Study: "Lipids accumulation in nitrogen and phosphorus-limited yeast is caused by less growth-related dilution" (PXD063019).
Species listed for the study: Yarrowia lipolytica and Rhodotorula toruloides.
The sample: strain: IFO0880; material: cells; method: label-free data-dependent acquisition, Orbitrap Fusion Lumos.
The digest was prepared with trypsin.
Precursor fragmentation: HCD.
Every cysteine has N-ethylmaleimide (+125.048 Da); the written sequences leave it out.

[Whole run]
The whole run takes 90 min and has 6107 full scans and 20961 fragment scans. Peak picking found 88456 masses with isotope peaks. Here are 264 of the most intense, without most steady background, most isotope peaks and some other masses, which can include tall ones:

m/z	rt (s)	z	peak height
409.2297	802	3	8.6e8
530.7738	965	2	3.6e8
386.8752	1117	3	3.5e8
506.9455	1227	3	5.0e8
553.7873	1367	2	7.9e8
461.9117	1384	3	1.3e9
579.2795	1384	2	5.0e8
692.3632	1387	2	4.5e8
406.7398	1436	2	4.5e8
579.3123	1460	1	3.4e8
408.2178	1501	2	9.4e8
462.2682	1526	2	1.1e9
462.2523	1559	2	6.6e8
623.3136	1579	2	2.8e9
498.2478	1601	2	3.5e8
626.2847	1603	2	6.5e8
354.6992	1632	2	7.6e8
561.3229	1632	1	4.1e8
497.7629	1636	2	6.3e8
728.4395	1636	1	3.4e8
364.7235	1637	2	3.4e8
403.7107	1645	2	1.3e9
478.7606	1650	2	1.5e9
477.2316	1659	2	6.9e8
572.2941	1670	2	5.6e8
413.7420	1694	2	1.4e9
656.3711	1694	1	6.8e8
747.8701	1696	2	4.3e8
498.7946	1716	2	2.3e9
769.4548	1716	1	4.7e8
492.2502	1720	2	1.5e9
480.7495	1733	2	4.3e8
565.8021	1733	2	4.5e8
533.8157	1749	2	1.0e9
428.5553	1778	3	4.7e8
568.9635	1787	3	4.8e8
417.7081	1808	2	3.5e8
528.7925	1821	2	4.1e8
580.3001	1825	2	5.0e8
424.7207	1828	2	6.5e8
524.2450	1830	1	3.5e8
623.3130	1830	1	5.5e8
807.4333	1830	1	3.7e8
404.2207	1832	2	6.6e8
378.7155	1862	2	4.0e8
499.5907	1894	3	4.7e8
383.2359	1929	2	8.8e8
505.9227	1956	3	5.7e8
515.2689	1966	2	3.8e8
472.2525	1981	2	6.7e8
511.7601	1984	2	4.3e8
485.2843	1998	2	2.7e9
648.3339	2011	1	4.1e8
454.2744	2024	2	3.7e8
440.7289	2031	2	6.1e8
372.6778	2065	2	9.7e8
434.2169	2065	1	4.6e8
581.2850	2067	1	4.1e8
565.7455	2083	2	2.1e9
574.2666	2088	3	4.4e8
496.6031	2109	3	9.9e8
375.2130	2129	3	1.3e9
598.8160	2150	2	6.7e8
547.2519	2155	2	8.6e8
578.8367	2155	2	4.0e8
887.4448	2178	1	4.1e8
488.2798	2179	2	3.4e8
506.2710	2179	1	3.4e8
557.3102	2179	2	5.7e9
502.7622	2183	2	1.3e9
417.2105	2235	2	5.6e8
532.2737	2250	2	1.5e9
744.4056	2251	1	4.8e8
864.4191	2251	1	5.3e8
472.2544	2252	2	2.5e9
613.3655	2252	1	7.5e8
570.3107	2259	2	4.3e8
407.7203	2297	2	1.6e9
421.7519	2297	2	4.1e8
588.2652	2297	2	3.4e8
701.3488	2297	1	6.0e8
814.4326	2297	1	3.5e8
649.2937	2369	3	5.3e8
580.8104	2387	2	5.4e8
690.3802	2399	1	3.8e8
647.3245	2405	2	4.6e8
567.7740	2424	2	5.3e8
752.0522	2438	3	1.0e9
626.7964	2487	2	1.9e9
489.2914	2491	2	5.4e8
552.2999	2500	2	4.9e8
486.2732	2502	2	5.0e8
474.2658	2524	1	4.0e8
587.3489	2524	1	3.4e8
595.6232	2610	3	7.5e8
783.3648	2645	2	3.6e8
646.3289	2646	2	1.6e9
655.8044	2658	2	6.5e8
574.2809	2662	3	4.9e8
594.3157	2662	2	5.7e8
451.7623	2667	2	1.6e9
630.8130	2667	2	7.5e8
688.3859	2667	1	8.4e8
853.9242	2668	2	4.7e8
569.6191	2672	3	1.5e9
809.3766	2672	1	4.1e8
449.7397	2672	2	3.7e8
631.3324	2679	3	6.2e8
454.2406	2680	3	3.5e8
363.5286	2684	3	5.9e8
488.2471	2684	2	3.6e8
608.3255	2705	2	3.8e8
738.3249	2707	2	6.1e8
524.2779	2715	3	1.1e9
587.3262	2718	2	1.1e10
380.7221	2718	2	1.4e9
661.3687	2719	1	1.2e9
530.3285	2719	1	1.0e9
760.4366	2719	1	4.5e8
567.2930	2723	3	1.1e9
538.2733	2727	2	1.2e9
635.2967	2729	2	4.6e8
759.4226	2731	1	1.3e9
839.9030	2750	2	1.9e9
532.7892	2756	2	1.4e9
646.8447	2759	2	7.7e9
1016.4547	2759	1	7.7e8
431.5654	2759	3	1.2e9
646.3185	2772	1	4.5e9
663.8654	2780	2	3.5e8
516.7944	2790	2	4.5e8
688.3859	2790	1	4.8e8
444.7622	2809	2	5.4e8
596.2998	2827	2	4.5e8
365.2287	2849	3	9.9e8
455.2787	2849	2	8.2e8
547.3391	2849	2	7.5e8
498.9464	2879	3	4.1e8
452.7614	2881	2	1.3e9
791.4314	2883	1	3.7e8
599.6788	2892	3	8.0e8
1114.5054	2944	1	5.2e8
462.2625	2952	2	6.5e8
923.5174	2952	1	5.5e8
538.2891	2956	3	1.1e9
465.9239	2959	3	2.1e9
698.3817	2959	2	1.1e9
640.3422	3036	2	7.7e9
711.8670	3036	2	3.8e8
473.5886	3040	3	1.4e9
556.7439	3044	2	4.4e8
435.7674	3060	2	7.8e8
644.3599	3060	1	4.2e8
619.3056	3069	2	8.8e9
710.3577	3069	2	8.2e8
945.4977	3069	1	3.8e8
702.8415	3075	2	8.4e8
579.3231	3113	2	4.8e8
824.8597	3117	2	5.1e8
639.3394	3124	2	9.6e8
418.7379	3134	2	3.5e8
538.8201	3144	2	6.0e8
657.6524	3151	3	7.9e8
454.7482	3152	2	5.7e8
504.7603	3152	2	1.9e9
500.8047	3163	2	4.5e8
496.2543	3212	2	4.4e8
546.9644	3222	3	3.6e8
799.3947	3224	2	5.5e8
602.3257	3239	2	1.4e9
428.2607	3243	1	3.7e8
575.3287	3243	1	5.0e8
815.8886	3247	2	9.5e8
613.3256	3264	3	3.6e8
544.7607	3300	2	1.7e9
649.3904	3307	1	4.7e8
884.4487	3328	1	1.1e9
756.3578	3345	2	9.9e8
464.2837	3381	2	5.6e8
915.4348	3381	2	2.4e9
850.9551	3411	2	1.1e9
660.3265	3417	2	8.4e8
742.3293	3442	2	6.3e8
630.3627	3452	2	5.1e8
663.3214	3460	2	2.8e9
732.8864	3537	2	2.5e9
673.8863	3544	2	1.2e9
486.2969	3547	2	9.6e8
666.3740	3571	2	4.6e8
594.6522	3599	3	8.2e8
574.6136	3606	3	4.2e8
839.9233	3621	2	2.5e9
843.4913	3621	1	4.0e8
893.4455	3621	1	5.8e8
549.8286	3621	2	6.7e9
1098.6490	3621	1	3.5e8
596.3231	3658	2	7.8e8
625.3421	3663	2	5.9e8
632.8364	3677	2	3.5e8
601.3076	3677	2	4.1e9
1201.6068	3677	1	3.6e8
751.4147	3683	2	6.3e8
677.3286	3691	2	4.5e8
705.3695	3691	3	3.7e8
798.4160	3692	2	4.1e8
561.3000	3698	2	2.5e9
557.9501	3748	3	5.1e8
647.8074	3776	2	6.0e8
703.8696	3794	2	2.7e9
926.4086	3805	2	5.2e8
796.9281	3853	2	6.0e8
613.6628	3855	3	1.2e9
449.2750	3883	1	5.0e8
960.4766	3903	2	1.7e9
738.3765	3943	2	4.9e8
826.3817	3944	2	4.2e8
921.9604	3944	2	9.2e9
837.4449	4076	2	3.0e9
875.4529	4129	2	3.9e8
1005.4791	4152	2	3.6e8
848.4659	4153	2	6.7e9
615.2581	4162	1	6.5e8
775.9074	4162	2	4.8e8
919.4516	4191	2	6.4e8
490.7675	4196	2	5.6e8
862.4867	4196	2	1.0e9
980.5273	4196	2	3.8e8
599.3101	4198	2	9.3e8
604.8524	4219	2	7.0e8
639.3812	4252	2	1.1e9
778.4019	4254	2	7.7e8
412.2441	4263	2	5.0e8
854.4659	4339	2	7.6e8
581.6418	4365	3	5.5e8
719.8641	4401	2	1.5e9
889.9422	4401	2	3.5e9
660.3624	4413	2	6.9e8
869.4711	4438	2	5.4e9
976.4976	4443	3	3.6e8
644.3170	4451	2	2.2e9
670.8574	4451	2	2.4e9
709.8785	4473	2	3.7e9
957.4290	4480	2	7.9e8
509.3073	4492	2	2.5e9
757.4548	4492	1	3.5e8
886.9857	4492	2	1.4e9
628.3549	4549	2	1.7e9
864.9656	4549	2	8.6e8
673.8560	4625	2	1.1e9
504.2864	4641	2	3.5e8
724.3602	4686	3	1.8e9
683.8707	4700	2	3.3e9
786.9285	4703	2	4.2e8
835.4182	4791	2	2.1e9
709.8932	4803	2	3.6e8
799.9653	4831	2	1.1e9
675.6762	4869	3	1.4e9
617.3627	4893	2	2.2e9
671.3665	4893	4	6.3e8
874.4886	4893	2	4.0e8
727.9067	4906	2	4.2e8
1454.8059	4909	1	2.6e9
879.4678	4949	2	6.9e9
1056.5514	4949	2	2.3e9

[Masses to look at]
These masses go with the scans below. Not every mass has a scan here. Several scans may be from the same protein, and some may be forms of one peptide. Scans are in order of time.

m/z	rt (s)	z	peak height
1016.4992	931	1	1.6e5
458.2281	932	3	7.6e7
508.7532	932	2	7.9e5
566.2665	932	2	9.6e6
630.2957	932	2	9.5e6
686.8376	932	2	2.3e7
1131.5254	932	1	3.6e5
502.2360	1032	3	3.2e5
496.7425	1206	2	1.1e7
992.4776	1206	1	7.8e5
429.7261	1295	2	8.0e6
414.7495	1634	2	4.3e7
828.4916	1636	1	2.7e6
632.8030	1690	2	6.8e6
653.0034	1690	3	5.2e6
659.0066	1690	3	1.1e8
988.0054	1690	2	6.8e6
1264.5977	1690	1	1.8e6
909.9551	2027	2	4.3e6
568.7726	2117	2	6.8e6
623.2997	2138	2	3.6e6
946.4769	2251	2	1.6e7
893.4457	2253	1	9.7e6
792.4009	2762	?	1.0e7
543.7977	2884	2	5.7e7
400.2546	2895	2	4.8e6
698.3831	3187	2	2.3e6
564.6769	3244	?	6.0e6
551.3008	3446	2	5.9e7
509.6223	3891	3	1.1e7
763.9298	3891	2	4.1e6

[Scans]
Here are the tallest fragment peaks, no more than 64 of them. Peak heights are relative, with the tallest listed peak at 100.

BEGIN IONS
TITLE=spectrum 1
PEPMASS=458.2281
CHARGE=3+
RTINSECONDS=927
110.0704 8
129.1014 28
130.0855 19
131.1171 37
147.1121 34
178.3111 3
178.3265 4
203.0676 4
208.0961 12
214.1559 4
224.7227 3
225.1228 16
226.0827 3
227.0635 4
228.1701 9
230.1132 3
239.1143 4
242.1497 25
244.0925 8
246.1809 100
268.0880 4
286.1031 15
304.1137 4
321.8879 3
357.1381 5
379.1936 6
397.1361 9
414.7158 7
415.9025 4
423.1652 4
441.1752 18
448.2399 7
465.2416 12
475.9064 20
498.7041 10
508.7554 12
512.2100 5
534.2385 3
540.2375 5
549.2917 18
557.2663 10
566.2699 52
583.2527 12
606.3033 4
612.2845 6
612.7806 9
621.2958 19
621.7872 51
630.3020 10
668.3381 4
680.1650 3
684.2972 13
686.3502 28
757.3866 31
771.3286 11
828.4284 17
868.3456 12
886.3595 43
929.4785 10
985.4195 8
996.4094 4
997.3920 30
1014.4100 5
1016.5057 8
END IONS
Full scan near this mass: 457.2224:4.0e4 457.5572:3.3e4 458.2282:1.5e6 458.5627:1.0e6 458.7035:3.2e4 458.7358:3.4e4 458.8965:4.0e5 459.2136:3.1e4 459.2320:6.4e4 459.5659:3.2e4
ID: LQDSTAAHTSDVK [99%]
Ions assigned:
mz,ion
147.1121,y1
246.1809,y2
448.2399,y4
549.2917,y5
686.3502,y6
757.3866,y7
379.1936,y7^2+
828.4284,y8
414.7158,y8^2+
929.4785,y9
465.2416,y9^2+
1016.5057,y10
508.7554,y10^2+
566.2699,y11^2+
630.3020,y12^2+
242.1497,b2
129.1014,y1-H2O
130.0855,y1-NH3
228.1701,y2-H2O
668.3381,y6-H2O
557.2663,y11-H2O^2+
621.2958,y12-H2O^2+
621.7872,y12-NH3^2+
225.1228,b2-NH3
214.1559,a2
203.0676,int. DS
239.1143,int. HT
244.0925,int. QD
286.1031,int. DST-H2O
304.1137,int. DST
441.1752,int. HTSD
110.0704,immonium H

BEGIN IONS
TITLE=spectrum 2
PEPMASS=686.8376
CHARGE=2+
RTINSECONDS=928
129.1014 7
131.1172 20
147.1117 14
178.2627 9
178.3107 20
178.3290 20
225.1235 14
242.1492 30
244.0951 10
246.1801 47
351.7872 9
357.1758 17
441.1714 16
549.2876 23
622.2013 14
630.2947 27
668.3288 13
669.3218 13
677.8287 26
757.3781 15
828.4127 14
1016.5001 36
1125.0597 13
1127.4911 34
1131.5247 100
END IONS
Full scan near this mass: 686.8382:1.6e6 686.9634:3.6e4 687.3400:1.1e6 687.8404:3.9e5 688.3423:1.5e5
The same neutral mass as scan 1, at another charge and at about the same time. Shared peaks include scan 1's b2, y1, y2, y5, y7, y8, y10 and y12^2+.
ID: LQDSTAAHTSDVK [99%]
Ions assigned:
mz,ion
147.1117,y1
246.1801,y2
549.2876,y5
757.3781,y7
828.4127,y8
1016.5001,y10
1131.5247,y11
630.2947,y12^2+
242.1492,b2
357.1758,b3
1127.4911,b11
129.1014,y1-H2O
668.3288,y6-H2O
225.1235,b2-NH3
669.3218,b7-H2O
677.8287,parent-H2O^2+
441.1714,int. HTSD

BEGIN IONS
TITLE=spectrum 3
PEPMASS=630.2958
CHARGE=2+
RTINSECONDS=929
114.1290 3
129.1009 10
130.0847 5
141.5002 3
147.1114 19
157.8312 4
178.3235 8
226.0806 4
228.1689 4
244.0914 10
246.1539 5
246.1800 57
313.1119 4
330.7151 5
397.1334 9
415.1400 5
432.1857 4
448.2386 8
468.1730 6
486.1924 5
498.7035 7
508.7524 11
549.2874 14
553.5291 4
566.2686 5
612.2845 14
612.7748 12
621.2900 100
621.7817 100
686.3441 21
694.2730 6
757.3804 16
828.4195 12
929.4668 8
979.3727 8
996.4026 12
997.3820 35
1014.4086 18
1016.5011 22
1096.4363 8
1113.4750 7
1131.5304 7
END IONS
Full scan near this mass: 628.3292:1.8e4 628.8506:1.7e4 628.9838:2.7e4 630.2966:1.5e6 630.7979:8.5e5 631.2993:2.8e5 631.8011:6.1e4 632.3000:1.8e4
Against scan 2, the neutral mass is about 113.08 Da lighter. The two peak together, so the shorter may have broken off the longer in the ion source. The peaks in common include that scan's y1, y2, y5, y7, y8, y10 and y11. Shifted by that mass: that scan's b3 to 244.0914 (b2 here), b11 to 1014.4086 (b10 here).
ID: QDSTAAHTSDVK [99%]
Ions assigned:
mz,ion
147.1114,y1
246.1800,y2
448.2386,y4
549.2874,y5
686.3441,y6
757.3804,y7
828.4195,y8
929.4668,y9
1016.5011,y10
508.7524,y10^2+
1131.5304,y11
566.2686,y11^2+
244.0914,b2
1014.4086,b10
1113.4750,b11
129.1009,y1-H2O
130.0847,y1-NH3
228.1689,y2-H2O
226.0806,b2-H2O
313.1119,b3-H2O
415.1400,b4-NH3
694.2730,b7-NH3
996.4026,b10-H2O
997.3820,b10-NH3
498.7035,b10-H2O^2+
621.2900,parent-H2O^2+
621.7817,parent-NH3^2+

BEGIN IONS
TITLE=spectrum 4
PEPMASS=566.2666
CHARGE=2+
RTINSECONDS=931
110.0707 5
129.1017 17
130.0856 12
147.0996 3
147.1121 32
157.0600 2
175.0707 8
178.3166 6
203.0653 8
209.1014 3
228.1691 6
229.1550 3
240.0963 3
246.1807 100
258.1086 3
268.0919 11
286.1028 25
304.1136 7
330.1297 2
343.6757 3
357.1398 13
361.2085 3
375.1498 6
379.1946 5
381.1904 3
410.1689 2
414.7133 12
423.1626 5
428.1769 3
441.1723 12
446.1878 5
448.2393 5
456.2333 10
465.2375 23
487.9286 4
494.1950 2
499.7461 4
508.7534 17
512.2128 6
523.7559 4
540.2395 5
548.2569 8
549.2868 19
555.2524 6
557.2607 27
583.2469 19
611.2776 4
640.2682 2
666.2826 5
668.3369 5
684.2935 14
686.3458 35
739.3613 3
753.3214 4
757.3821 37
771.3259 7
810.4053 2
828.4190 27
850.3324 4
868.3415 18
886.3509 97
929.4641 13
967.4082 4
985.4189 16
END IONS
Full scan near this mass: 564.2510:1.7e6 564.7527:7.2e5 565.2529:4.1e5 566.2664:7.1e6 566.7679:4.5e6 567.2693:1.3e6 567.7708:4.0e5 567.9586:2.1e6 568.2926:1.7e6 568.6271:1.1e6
Relative to scan 3, this peptide measures about 128.06 Da lighter. The two peak together, so the shorter may have broken off the longer in the ion source. Shared peaks include scan 3's y2, y4, y5, y6, y7, y8, y9 and y10^2+. Moved by the same mass: that scan's b10 to 886.3509 (b9 here), b11 to 985.4189 (b10 here).
ID: DSTAAHTSDVK [99%]
Ions assigned:
mz,ion
147.1121,y1
246.1807,y2
361.2085,y3
448.2393,y4
549.2868,y5
686.3458,y6
343.6757,y6^2+
757.3821,y7
379.1946,y7^2+
828.4190,y8
414.7133,y8^2+
929.4641,y9
465.2375,y9^2+
508.7534,y10^2+
203.0653,b2
304.1136,b3
375.1498,b4
446.1878,b5
583.2469,b6
684.2935,b7
771.3259,b8
886.3509,b9
985.4189,b10
129.1017,y1-H2O
130.0856,y1-NH3
228.1691,y2-H2O
229.1550,y2-NH3
668.3369,y6-H2O
810.4053,y8-H2O
456.2333,y9-H2O^2+
499.7461,y10-H2O^2+
286.1028,b3-H2O
357.1398,b4-H2O
428.1769,b5-H2O
666.2826,b7-H2O
753.3214,b8-H2O
868.3415,b9-H2O
967.4082,b10-H2O
175.0707,a2
555.2524,a6
557.2607,parent-H2O^2+
209.1014,int. AH
381.1904,int. TAAH
441.1723,int. HTSD
110.0707,immonium H

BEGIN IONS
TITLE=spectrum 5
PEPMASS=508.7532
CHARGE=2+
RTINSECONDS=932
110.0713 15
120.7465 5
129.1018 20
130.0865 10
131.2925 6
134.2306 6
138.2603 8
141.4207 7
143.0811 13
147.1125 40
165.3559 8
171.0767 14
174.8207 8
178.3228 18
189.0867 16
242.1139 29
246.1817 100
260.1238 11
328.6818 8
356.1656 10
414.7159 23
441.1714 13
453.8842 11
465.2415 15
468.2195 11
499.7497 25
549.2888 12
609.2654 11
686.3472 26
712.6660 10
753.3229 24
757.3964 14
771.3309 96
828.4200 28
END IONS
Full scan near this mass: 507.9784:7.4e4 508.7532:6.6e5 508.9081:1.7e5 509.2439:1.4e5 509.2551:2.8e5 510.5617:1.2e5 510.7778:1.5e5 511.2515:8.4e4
Compared with scan 4, the neutral mass is about 115.03 Da lighter. The two peak together, so the shorter may have broken off the longer in the ion source. Recurring here: that scan's y1, y2, y5, y6, y7, y8, y8^2+ and y9^2+. Moved by the same mass: that scan's b3 to 189.0867 (b2 here), b4 to 260.1238 (b3 here), b6 to 468.2195 (b5 here), b9 to 771.3309 (b8 here).
ID: STAAHTSDVK [99%]
Ions assigned:
mz,ion
147.1125,y1
246.1817,y2
549.2888,y5
686.3472,y6
757.3964,y7
828.4200,y8
414.7159,y8^2+
465.2415,y9^2+
189.0867,b2
260.1238,b3
468.2195,b5
771.3309,b8
129.1018,y1-H2O
130.0865,y1-NH3
171.0767,b2-H2O
242.1139,b3-H2O
753.3229,b8-H2O
499.7497,parent-H2O^2+
143.0811,int. AA
441.1714,int. HTSD
110.0713,immonium H

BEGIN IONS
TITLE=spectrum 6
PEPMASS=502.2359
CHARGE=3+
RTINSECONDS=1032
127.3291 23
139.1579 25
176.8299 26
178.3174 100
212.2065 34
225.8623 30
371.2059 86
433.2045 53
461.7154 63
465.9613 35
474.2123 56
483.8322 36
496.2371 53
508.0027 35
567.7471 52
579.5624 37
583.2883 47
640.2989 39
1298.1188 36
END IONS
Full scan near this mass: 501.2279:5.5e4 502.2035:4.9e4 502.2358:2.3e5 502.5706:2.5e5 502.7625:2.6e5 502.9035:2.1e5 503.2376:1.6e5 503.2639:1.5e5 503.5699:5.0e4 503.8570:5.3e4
ID: RVDPN[Deamidated]GPQHQCK [70%]
Ions assigned:
mz,ion
461.7154,y7^2+
567.7471,y9^2+
371.2059,b3
583.2883,b5
640.2989,b6
433.2045,b8^2+
496.2371,parent-H2O^3+

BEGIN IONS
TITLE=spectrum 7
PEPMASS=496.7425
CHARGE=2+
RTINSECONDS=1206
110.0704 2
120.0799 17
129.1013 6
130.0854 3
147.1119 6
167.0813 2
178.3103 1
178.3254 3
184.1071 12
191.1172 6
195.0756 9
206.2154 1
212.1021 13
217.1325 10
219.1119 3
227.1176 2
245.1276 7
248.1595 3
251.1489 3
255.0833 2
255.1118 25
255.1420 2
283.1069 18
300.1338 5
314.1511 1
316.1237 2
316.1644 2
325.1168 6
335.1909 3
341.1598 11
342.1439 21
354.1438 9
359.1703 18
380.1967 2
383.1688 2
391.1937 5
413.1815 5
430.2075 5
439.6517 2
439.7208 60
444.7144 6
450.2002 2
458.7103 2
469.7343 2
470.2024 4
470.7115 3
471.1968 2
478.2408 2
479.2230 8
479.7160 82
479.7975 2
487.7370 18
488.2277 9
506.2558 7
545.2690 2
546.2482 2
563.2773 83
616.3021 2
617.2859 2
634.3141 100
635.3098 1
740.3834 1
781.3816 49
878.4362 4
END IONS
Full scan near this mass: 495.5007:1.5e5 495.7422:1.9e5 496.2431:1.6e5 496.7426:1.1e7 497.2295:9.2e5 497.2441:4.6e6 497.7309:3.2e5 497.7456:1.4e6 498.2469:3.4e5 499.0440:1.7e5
ID: NPFAGGNSTK [99%]
Ions assigned:
mz,ion
147.1119,y1
248.1595,y2
335.1909,y3
506.2558,y5
563.2773,y6
634.3141,y7
781.3816,y8
391.1937,y8^2+
878.4362,y9
439.7208,y9^2+
212.1021,b2
359.1703,b3
430.2075,b4
129.1013,y1-H2O
130.0854,y1-NH3
545.2690,y6-H2O
546.2482,y6-NH3
616.3021,y7-H2O
617.2859,y7-NH3
195.0756,b2-NH3
341.1598,b3-H2O
342.1439,b3-NH3
413.1815,b4-NH3
470.2024,b5-NH3
184.1071,a2
487.7370,parent-H2O^2+
488.2277,parent-NH3^2+
191.1172,int. FA-CO
217.1325,int. PF-CO
219.1119,int. FA
245.1276,int. PF
316.1237,int. GGNS
316.1644,int. PFA
120.0799,immonium F

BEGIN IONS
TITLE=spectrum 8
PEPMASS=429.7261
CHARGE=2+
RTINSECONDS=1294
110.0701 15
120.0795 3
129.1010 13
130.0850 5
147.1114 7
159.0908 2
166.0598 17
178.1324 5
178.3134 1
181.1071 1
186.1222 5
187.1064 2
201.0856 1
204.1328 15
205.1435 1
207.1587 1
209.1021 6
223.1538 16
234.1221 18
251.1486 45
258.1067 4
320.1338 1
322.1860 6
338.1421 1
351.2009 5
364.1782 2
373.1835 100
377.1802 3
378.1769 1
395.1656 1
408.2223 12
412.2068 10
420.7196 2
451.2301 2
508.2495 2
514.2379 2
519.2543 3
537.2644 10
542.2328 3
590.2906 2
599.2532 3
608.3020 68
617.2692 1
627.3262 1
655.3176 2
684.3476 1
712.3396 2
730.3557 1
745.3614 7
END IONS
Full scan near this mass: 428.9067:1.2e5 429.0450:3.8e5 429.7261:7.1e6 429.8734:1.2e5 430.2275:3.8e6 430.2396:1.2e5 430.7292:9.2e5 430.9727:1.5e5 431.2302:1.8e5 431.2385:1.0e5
ID: LHAEGFGK [99%]
Ions assigned:
mz,ion
147.1114,y1
204.1328,y2
351.2009,y3
408.2223,y4
537.2644,y5
608.3020,y6
745.3614,y7
373.1835,y7^2+
251.1486,b2
322.1860,b3
451.2301,b4
508.2495,b5
655.3176,b6
712.3396,b7
129.1010,y1-H2O
130.0850,y1-NH3
186.1222,y2-H2O
187.1064,y2-NH3
519.2543,y5-H2O
590.2906,y6-H2O
364.1782,y7-H2O^2+
223.1538,a2
627.3262,a6
684.3476,a7
420.7196,parent-H2O^2+
181.1071,int. HA-CO
201.0856,int. AE
209.1021,int. HA
258.1067,int. AEG
320.1338,int. HAE-H2O
338.1421,int. HAE
395.1656,int. HAEG
110.0701,immonium H
120.0795,immonium F

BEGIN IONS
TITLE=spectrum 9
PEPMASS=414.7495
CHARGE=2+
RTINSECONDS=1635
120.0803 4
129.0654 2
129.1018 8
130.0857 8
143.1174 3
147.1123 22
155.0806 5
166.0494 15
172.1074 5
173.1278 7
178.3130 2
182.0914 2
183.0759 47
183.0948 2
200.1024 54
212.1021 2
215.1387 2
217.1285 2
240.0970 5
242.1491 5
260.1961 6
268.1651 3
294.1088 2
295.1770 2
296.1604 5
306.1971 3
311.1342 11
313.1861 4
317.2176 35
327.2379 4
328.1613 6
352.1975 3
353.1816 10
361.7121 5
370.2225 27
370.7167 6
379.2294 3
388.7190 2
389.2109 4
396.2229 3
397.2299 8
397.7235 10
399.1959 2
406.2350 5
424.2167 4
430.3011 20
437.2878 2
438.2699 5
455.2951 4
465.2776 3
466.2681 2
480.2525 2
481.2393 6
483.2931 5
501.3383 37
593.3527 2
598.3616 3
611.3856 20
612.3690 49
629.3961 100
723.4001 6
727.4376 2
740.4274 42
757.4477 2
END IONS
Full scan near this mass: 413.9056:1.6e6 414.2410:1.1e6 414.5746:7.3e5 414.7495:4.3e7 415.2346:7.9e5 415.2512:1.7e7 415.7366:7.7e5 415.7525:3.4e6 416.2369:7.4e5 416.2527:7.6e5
ID: AQQALGIK [99%]
Ions assigned:
mz,ion
147.1123,y1
260.1961,y2
317.2176,y3
430.3011,y4
501.3383,y5
629.3961,y6
757.4477,y7
379.2294,y7^2+
200.1024,b2
328.1613,b3
399.1959,b4
129.1018,y1-H2O
130.0857,y1-NH3
612.3690,y6-NH3
740.4274,y7-NH3
370.7167,y7-NH3^2+
182.0914,b2-H2O
183.0759,b2-NH3
311.1342,b3-NH3
172.1074,a2
406.2350,parent-NH3^2+
242.1491,int. ALG
313.1861,int. QAL

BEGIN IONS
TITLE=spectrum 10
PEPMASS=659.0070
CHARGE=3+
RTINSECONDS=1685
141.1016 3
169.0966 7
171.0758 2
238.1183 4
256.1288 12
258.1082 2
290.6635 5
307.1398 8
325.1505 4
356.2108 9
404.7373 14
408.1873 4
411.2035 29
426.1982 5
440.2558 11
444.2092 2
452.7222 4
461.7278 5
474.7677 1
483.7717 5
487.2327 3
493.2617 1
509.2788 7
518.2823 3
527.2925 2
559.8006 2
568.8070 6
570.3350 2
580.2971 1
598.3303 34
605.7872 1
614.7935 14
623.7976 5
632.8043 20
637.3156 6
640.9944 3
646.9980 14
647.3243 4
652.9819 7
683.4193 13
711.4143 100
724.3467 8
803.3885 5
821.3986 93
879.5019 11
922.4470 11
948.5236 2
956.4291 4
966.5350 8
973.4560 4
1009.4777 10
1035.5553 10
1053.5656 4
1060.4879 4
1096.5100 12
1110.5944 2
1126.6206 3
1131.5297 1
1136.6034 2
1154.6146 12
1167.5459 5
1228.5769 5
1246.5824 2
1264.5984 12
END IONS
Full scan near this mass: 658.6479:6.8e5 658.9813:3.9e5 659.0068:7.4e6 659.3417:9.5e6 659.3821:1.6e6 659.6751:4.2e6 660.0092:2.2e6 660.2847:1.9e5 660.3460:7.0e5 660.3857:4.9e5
ID: RATPTALPASSTPSGSSSATK [99%]
Ions assigned:
mz,ion
493.2617,y5
580.2971,y6
637.3156,y7
724.3467,y8
821.3986,y9
411.2035,y9^2+
922.4470,y10
461.7278,y10^2+
1009.4777,y11
1096.5100,y12
1167.5459,y13
1264.5984,y14
632.8043,y14^2+
527.2925,b5
598.3303,b6
711.4143,b7
356.2108,b7^2+
404.7373,b8^2+
879.5019,b9
440.2558,b9^2+
966.5350,b10
483.7717,b10^2+
1053.5656,b11
1154.6146,b12
803.3885,y9-H2O
452.7222,y10-H2O^2+
1246.5824,y14-H2O
623.7976,y14-H2O^2+
509.2788,b5-H2O
290.6635,b6-H2O^2+
948.5236,b10-H2O
474.7677,b10-H2O^2+
1035.5553,b11-H2O
518.2823,b11-H2O^2+
1136.6034,b12-H2O
568.8070,b12-H2O^2+
570.3350,a6
683.4193,a7
1126.6206,a12
141.1016,int. PA-CO
169.0966,int. PA
238.1183,int. PAS-H2O
256.1288,int. PAS
444.2092,int. PASST

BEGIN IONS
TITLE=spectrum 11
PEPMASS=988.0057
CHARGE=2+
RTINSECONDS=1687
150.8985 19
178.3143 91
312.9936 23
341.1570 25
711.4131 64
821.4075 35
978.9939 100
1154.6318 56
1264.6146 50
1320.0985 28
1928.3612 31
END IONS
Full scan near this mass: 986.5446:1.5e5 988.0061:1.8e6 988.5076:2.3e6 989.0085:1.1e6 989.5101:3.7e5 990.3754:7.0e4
The same neutral mass as scan 10, at another charge and at about the same time. Recurring here: that scan's b7, b12, y9 and y14.
ID: RATPTALPASSTPSGSSSATK [60%]
Ions assigned:
mz,ion
821.4075,y9
1264.6146,y14
711.4131,b7
1154.6318,b12
978.9939,parent-H2O^2+

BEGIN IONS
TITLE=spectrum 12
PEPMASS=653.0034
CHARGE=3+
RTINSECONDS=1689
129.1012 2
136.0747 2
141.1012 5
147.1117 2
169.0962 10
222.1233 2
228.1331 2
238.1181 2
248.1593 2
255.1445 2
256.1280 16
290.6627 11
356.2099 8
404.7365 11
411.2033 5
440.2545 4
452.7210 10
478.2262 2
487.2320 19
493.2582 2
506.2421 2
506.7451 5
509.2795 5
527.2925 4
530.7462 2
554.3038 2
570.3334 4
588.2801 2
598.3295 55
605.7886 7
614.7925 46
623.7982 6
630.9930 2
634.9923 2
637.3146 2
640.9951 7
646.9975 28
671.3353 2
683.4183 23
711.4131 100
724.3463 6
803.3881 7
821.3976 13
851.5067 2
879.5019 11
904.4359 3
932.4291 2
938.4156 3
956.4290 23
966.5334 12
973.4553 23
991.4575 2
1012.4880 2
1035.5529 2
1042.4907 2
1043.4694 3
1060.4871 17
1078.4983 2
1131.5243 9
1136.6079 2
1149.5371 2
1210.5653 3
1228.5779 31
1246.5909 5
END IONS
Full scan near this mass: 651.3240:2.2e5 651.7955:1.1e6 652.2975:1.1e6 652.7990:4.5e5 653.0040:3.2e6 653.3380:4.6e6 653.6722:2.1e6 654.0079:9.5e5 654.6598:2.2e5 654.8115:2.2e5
Compared with scan 10, the neutral mass is about 18.01 Da lighter. Shared peaks include scan 10's b9, b9^2+, b10, y5, y7, y8, y9 and y9^2+. Shifted by that mass, divided by the ion's charge: that scan's b12 to 1136.6079, y10 to 904.4359, y10^2+ to 452.7210, y11 to 991.4575, y12 to 1078.4983.
ID: RATPTALPASST[Dehydrated]PSGSSSATK [85%]
Ions assigned:
mz,ion
147.1117,y1
248.1593,y2
493.2582,y5
637.3146,y7
724.3463,y8
821.3976,y9
411.2033,y9^2+
904.4359,y10
452.7210,y10^2+
991.4575,y11
1078.4983,y12
1149.5371,y13
1246.5909,y14
623.7982,y14^2+
527.2925,b5
598.3295,b6
711.4131,b7
356.2099,b7^2+
404.7365,b8^2+
879.5019,b9
440.2545,b9^2+
966.5334,b10
1136.6079,b12
129.1012,y1-H2O
803.3881,y9-H2O
973.4553,y11-H2O
487.2320,y11-H2O^2+
1060.4871,y12-H2O
530.7462,y12-H2O^2+
1131.5243,y13-H2O
1228.5779,y14-H2O
614.7925,y14-H2O^2+
671.3353,y15-H2O^2+
509.2795,b5-H2O
255.1445,b5-H2O^2+
290.6627,b6-H2O^2+
1035.5529,b11-H2O
570.3334,a6
683.4183,a7
851.5067,a9
646.9975,parent-H2O^3+
141.1012,int. PA-CO
169.0962,int. PA
238.1181,int. PAS-H2O
256.1280,int. PAS

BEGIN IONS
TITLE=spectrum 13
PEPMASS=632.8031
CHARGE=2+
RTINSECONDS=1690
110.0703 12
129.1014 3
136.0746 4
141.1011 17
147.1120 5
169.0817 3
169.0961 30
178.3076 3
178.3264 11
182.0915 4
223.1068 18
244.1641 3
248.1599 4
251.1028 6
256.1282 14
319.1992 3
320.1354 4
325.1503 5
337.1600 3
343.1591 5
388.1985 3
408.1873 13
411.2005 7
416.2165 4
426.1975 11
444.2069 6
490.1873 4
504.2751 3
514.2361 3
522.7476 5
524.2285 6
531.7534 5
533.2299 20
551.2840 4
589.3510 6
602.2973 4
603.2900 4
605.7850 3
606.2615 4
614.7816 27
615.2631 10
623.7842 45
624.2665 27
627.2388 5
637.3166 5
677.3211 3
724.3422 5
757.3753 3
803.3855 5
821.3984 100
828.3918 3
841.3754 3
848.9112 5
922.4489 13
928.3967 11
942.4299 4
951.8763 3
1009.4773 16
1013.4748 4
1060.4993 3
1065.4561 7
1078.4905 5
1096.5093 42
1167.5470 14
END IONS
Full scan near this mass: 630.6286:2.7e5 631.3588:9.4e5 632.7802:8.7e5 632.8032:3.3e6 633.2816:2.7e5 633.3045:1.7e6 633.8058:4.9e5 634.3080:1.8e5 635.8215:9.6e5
Compared with scan 10, this peptide measures about 710.41 Da lighter. The two peak together, so the shorter may have broken off the longer in the ion source. Shared peaks include scan 10's y7, y8, y9, y9^2+, y10, y11, y12 and y13. Moved by the same mass: scan 10's b9 to 169.0961 (b2 here), b10 to 256.1282 (b3 here), b11 to 343.1591 (b4 here), b12 to 444.2069 (b5 here).
ID: PASSTPSGSSSATK [99%]
Ions assigned:
mz,ion
147.1120,y1
248.1599,y2
319.1992,y3
637.3166,y7
724.3422,y8
821.3984,y9
411.2005,y9^2+
922.4489,y10
1009.4773,y11
1096.5093,y12
1167.5470,y13
169.0961,b2
256.1282,b3
343.1591,b4
444.2069,b5
129.1014,y1-H2O
803.3855,y9-H2O
1078.4905,y12-H2O
325.1503,b4-H2O
426.1975,b5-H2O
841.3754,b10-H2O
928.3967,b11-H2O
141.1011,a2

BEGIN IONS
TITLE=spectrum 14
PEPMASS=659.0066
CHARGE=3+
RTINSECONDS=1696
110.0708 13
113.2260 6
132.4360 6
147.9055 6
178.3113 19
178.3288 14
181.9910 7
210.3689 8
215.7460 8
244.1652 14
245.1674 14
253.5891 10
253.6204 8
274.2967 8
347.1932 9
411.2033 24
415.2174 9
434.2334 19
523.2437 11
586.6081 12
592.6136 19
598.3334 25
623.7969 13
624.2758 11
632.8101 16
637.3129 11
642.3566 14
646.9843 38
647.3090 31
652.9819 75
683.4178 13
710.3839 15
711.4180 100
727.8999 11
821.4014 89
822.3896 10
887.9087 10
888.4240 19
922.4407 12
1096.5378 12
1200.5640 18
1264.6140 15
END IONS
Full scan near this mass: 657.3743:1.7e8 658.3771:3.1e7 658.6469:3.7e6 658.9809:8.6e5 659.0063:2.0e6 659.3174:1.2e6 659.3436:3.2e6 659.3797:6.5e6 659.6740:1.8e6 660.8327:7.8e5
The same precursor as scan 10 and at about the same time. The peaks in common include that scan's b6, b7, y7, y9, y9^2+, y10, y14 and y14^2+.
ID: RATPTALPASSTPSGSSSATK [90%]
Ions assigned:
mz,ion
637.3129,y7
821.4014,y9
411.2033,y9^2+
922.4407,y10
1264.6140,y14
632.8101,y14^2+
598.3334,b6
711.4180,b7
623.7969,y14-H2O^2+
683.4178,a7

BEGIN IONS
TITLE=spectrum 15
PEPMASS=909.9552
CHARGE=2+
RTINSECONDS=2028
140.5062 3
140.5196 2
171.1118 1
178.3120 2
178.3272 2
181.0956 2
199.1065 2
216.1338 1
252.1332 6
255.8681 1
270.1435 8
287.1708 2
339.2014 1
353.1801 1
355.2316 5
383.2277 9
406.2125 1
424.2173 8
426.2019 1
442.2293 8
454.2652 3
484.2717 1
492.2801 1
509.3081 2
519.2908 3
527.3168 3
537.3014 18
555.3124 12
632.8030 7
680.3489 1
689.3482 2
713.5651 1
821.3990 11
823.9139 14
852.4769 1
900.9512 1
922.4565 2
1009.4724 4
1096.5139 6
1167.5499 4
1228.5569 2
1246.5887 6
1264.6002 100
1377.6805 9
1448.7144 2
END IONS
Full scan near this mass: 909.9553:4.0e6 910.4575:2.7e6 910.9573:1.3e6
Relative to scan 14, the neutral mass is about 156.10 Da lighter. Shared peaks include that scan's y9, y10, y14 and y14^2+. Shifted by that mass: scan 14's b6 to 442.2293 (b5 here), b7 to 555.3124 (b6 here).
ID: ATPTALPASSTPSGSSSATK [99%]
Ions assigned:
mz,ion
821.3990,y9
922.4565,y10
1009.4724,y11
1096.5139,y12
1167.5499,y13
1264.6002,y14
632.8030,y14^2+
1377.6805,y15
689.3482,y15^2+
1448.7144,y16
823.9139,y18^2+
270.1435,b3
442.2293,b5
555.3124,b6
1246.5887,y14-H2O
680.3489,y15-H2O^2+
252.1332,b3-H2O
353.1801,b4-H2O
424.2173,b5-H2O
537.3014,b6-H2O
527.3168,a6
900.9512,parent-H2O^2+
171.1118,int. TP-CO
181.0956,int. TP-H2O
199.1065,int. TP
383.2277,int. PTAL

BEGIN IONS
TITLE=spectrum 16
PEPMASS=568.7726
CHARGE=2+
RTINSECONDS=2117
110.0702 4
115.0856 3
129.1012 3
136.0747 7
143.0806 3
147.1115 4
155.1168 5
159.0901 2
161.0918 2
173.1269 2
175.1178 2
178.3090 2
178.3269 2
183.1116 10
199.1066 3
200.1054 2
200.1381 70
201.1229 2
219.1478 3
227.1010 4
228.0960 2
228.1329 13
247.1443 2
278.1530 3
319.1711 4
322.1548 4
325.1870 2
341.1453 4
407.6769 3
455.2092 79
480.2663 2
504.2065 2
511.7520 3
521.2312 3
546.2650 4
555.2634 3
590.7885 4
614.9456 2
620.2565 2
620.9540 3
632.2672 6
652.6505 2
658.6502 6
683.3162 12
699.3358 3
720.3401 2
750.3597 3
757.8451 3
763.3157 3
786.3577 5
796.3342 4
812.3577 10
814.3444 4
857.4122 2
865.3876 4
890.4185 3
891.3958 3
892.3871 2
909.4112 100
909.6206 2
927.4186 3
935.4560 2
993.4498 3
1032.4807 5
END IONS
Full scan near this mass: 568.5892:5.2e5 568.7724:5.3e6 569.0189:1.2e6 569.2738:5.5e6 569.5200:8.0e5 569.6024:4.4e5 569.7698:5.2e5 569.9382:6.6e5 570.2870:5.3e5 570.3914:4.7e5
ID: NLPENYQMK [99%]
Ions assigned:
mz,ion
147.1115,y1
278.1530,y2
683.3162,y5
812.3577,y6
909.4112,y7
455.2092,y7^2+
511.7520,y8^2+
228.1329,b2
325.1870,b3
129.1012,y1-H2O
891.3958,y7-H2O
892.3871,y7-NH3
200.1381,a2
199.1066,int. PE-CO
227.1010,int. PE
341.1453,int. PEN
504.2065,int. PENY
632.2672,int. PENYQ
136.0747,immonium Y

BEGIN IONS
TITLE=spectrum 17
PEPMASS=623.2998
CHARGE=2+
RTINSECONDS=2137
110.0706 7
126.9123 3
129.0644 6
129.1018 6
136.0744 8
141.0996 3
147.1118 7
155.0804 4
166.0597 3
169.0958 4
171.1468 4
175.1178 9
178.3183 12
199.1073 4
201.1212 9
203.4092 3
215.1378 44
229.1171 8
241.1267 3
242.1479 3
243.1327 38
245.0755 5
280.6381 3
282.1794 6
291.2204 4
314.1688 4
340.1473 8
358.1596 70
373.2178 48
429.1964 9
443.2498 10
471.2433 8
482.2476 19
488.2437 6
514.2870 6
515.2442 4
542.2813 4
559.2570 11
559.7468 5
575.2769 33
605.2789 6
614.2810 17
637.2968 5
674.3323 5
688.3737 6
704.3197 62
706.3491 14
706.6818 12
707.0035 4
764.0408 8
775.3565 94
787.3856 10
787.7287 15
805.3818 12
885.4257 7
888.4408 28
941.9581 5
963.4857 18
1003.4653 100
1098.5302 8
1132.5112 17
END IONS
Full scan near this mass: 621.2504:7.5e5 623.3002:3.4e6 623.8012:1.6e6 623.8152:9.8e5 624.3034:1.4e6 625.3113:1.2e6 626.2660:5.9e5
ID: LEDLAESDPTR [99%]
Ions assigned:
mz,ion
175.1178,y1
373.2178,y3
488.2437,y4
575.2769,y5
704.3197,y6
775.3565,y7
888.4408,y8
1003.4653,y9
1132.5112,y10
243.1327,b2
358.1596,b3
471.2433,b4
542.2813,b5
340.1473,b3-H2O
215.1378,a2
443.2498,a4
514.2870,a5
199.1073,int. PT
201.1212,int. DL-CO
229.1171,int. DL
245.0755,int. ED
314.1688,int. LAE
429.1964,int. EDLA

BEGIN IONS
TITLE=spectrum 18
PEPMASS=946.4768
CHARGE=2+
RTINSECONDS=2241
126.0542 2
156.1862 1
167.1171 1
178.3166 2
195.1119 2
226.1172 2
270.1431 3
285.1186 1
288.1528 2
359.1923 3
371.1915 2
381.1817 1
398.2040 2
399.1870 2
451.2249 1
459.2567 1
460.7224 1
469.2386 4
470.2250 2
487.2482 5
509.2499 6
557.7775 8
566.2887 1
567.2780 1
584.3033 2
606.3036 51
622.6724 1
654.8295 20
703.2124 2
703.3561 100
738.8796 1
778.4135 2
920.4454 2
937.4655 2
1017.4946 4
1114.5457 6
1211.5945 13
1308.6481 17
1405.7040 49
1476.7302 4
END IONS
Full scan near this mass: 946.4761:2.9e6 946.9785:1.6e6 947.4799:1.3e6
ID: QSSLAPPPPPPSTSSNTAR [90%]
Ions assigned:
mz,ion
920.4454,y9
460.7224,y9^2+
1017.4946,y10
509.2499,y10^2+
1114.5457,y11
557.7775,y11^2+
1211.5945,y12
606.3036,y12^2+
1308.6481,y13
654.8295,y13^2+
1405.7040,y14
703.3561,y14^2+
1476.7302,y15
738.8796,y15^2+
487.2482,b5
584.3033,b6
778.4135,b8
285.1186,b3-H2O
398.2040,b4-H2O
399.1870,b4-NH3
469.2386,b5-H2O
470.2250,b5-NH3
566.2887,b6-H2O
567.2780,b6-NH3
459.2567,a5
937.4655,parent-H2O^2+
167.1171,int. PP-CO
195.1119,int. PP
270.1431,int. SSL-H2O
288.1528,int. SSL
359.1923,int. SSLA

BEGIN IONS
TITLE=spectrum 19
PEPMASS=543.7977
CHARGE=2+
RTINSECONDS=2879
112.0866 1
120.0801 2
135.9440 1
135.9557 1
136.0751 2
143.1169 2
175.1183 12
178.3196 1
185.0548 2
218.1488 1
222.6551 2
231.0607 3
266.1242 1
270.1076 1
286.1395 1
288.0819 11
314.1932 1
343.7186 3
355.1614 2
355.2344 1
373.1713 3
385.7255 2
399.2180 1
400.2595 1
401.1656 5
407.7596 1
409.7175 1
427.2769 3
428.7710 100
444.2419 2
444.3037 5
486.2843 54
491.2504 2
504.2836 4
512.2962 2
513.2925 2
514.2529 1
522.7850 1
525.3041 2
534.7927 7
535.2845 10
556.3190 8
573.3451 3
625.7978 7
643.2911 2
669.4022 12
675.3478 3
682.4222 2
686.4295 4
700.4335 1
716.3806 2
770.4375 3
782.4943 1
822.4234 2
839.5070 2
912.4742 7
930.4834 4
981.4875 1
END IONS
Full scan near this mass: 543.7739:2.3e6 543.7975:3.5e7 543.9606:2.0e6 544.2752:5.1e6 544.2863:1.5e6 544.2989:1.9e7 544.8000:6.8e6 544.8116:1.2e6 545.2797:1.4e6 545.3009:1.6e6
ID: DDGLLELRR [99%]
Ions assigned:
mz,ion
175.1183,y1
444.3037,y3
573.3451,y4
686.4295,y5
343.7186,y5^2+
400.2595,y6^2+
428.7710,y7^2+
486.2843,y8^2+
231.0607,b2
288.0819,b3
401.1656,b4
514.2529,b5
643.2911,b6
912.4742,b8
314.1932,y2-NH3
427.2769,y3-NH3
556.3190,y4-NH3
669.4022,y5-NH3
782.4943,y6-NH3
839.5070,y7-NH3
373.1713,a4
534.7927,parent-H2O^2+
535.2845,parent-NH3^2+
286.1395,int. DGL
112.0866,immonium R-NH3

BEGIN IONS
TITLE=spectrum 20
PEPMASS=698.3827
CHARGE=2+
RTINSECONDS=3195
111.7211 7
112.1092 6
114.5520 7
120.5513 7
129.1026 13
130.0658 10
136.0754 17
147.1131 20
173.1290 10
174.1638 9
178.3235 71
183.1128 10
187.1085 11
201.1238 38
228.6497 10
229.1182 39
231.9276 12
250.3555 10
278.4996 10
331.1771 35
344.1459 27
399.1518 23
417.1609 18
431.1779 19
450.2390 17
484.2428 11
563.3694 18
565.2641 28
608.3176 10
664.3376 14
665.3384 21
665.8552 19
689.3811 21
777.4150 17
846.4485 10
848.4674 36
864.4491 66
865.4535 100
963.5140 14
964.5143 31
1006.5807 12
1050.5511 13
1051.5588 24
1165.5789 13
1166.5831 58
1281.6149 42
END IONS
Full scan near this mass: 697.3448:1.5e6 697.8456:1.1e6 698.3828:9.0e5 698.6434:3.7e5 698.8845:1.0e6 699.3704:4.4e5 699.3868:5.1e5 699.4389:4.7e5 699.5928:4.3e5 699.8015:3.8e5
ID: no reliable match

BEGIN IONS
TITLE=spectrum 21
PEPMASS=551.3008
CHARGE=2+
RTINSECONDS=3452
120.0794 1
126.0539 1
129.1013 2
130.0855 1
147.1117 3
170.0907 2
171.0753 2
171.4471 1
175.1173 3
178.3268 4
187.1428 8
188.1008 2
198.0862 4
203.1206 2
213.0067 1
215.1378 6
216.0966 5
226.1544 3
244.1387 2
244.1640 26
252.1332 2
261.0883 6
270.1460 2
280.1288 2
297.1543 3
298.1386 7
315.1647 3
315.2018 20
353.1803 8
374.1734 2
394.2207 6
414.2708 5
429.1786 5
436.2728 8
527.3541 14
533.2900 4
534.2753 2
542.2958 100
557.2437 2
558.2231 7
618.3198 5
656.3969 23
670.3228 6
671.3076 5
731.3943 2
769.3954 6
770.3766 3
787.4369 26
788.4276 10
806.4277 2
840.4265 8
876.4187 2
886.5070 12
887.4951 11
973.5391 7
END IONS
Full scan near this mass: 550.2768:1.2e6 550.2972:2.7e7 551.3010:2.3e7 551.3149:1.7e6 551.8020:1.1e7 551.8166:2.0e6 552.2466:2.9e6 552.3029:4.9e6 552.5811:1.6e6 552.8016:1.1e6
ID: QSVMELVAPK [99%]
Ions assigned:
mz,ion
147.1117,y1
244.1640,y2
315.2018,y3
414.2708,y4
527.3541,y5
656.3969,y6
787.4369,y7
394.2207,y7^2+
886.5070,y8
973.5391,y9
216.0966,b2
315.1647,b3
129.1013,y1-H2O
130.0855,y1-NH3
226.1544,y2-H2O
198.0862,b2-H2O
297.1543,b3-H2O
298.1386,b3-NH3
429.1786,b4-NH3
557.2437,b5-H2O
558.2231,b5-NH3
670.3228,b6-H2O
671.3076,b6-NH3
769.3954,b7-H2O
770.3766,b7-NH3
840.4265,b8-H2O
188.1008,a2
542.2958,parent-H2O^2+
261.0883,int. ME
374.1734,int. MEL

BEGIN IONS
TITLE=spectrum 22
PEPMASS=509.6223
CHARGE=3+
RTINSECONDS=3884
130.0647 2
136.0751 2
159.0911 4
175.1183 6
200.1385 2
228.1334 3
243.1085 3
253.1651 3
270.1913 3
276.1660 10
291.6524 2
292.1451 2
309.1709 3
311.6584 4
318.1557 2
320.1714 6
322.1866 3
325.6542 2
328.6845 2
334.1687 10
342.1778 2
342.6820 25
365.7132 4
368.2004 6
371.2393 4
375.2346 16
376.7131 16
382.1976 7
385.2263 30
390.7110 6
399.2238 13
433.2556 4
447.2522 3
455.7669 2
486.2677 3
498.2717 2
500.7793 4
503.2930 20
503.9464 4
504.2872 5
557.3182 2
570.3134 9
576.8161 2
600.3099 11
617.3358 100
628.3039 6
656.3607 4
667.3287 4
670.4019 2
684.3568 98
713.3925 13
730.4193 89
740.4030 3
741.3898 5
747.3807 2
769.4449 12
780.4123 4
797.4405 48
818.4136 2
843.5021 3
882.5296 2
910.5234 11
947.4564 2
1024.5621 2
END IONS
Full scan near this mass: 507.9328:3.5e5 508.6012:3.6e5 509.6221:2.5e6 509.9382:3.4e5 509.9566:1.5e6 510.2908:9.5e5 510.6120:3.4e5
ID: LRWNNILNQVTR [99%]
Ions assigned:
mz,ion
175.1183,y1
276.1660,y2
375.2346,y3
503.2930,y4
617.3358,y5
309.1709,y5^2+
730.4193,y6
365.7132,y6^2+
843.5021,y7
270.1913,b2
570.3134,b4
684.3568,b5
342.6820,b5^2+
797.4405,b6
399.2238,b6^2+
910.5234,b7
455.7669,b7^2+
1024.5621,b8
576.8161,b9^2+
486.2677,y4-NH3
600.3099,y5-NH3
713.3925,y6-NH3
253.1651,b2-NH3
667.3287,b5-NH3
334.1687,b5-NH3^2+
780.4123,b6-NH3
390.7110,b6-NH3^2+
447.2522,b7-NH3^2+
656.3607,a5
769.4449,a6
882.5296,a7
503.9464,parent-NH3^3+
200.1385,int. NI-CO
228.1334,int. NI
243.1085,int. NQ
342.1778,int. NNI
159.0911,immonium W

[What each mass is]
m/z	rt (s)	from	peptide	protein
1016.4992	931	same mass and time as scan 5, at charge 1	STAAHTSDVK	Pyridoxal phosphate phosphatase PHOSPHO2 (A0A511KBH6)
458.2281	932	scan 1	LQDSTAAHTSDVK	Pyridoxal phosphate phosphatase PHOSPHO2 (A0A511KBH6)
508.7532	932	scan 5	STAAHTSDVK	Pyridoxal phosphate phosphatase PHOSPHO2 (A0A511KBH6)
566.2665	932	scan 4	DSTAAHTSDVK	Pyridoxal phosphate phosphatase PHOSPHO2 (A0A511KBH6)
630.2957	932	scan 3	QDSTAAHTSDVK	Pyridoxal phosphate phosphatase PHOSPHO2 (A0A511KBH6)
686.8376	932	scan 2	LQDSTAAHTSDVK	Pyridoxal phosphate phosphatase PHOSPHO2 (A0A511KBH6)
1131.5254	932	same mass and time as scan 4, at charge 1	DSTAAHTSDVK	Pyridoxal phosphate phosphatase PHOSPHO2 (A0A511KBH6)
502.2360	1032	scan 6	RVDPN[Deamidated]GPQHQCK (uncertain)	Pyridoxal phosphate phosphatase PHOSPHO2 (A0A511KBH6), if the peptide is right
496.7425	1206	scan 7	NPFAGGNSTK	fumarate reductase (NADH) (A0A2S9ZWR0)
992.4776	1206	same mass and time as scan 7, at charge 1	NPFAGGNSTK	fumarate reductase (NADH) (A0A2S9ZWR0)
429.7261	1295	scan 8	LHAEGFGK	Pyridoxal phosphate phosphatase PHOSPHO2 (A0A511KBH6)
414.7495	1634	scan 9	AQQALGIK	fumarate reductase (NADH) (A0A2S9ZWR0)
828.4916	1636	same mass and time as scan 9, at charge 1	AQQALGIK	fumarate reductase (NADH) (A0A2S9ZWR0)
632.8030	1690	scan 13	PASSTPSGSSSATK	Small-subunit processome (A0A2T0AAR3)
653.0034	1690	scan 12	RATPTALPASST[Dehydrated]PSGSSSATK	Small-subunit processome (A0A2T0AAR3)
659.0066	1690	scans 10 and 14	RATPTALPASSTPSGSSSATK	Small-subunit processome (A0A2T0AAR3)
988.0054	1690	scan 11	RATPTALPASSTPSGSSSATK (uncertain)	Small-subunit processome (A0A2T0AAR3), if the peptide is right
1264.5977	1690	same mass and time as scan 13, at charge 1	PASSTPSGSSSATK	Small-subunit processome (A0A2T0AAR3)
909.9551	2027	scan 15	ATPTALPASSTPSGSSSATK	Small-subunit processome (A0A2T0AAR3)
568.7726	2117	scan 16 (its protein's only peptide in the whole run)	NLPENYQMK	Acyl-CoA N-acyltransferase (A0A2T0AA75) (rests on one peptide)
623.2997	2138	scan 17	LEDLAESDPTR	fumarate reductase (NADH) (A0A2S9ZWR0)
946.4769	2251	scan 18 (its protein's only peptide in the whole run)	QSSLAPPPPPPSTSSNTAR	BY PROTMAP: gi|472581915|gb|EMS19623.1| kinesin family member 20/23 [Rhodosporidium toruloides NP11] gi|647394960|emb|CDR36196.1| RHTO0S01e16358g1_1 [Rhodosporidium toruloides] (A0A0K3C8F1) (rests on one peptide)
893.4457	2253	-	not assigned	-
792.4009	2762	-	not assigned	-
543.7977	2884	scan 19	DDGLLELRR	Pyridoxal phosphate phosphatase PHOSPHO2 (A0A511KBH6)
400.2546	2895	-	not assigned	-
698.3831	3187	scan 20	not assigned	-
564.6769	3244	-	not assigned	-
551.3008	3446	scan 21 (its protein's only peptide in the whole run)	QSVMELVAPK	K Homology domain-containing protein (A0A0K3CG51) (rests on one peptide)
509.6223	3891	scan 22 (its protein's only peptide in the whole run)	LRWNNILNQVTR	RHTO0S01e15654g1_1 (A0A061AF13) (rests on one peptide)
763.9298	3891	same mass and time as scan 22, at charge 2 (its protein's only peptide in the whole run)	LRWNNILNQVTR	RHTO0S01e15654g1_1 (A0A061AF13) (rests on one peptide)

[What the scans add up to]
- Scans 1, 2, 3, 4, 5, 8 and 19: 6 peptides of Pyridoxal phosphate phosphatase PHOSPHO2 (Rt10032_c04g1740, A0A511KBH6). These scans cover residues 84-91, 160-168 and 243-255 of its 275 residues. Scan 6 may belong here too.
- Scans 7, 9 and 17: 3 peptides of fumarate reductase (NADH) (AAT19DRAFT_11420, A0A2S9ZWR0). These scans cover residues 35-44, 56-63 and 142-152 of its 631 residues.
- Scans 10, 12, 13, 14 and 15: 3 peptides of Small-subunit processome (AAT19DRAFT_14127, A0A2T0AAR3). These scans cover residues 192-212 of its 344 residues. Scan 11 may belong here too.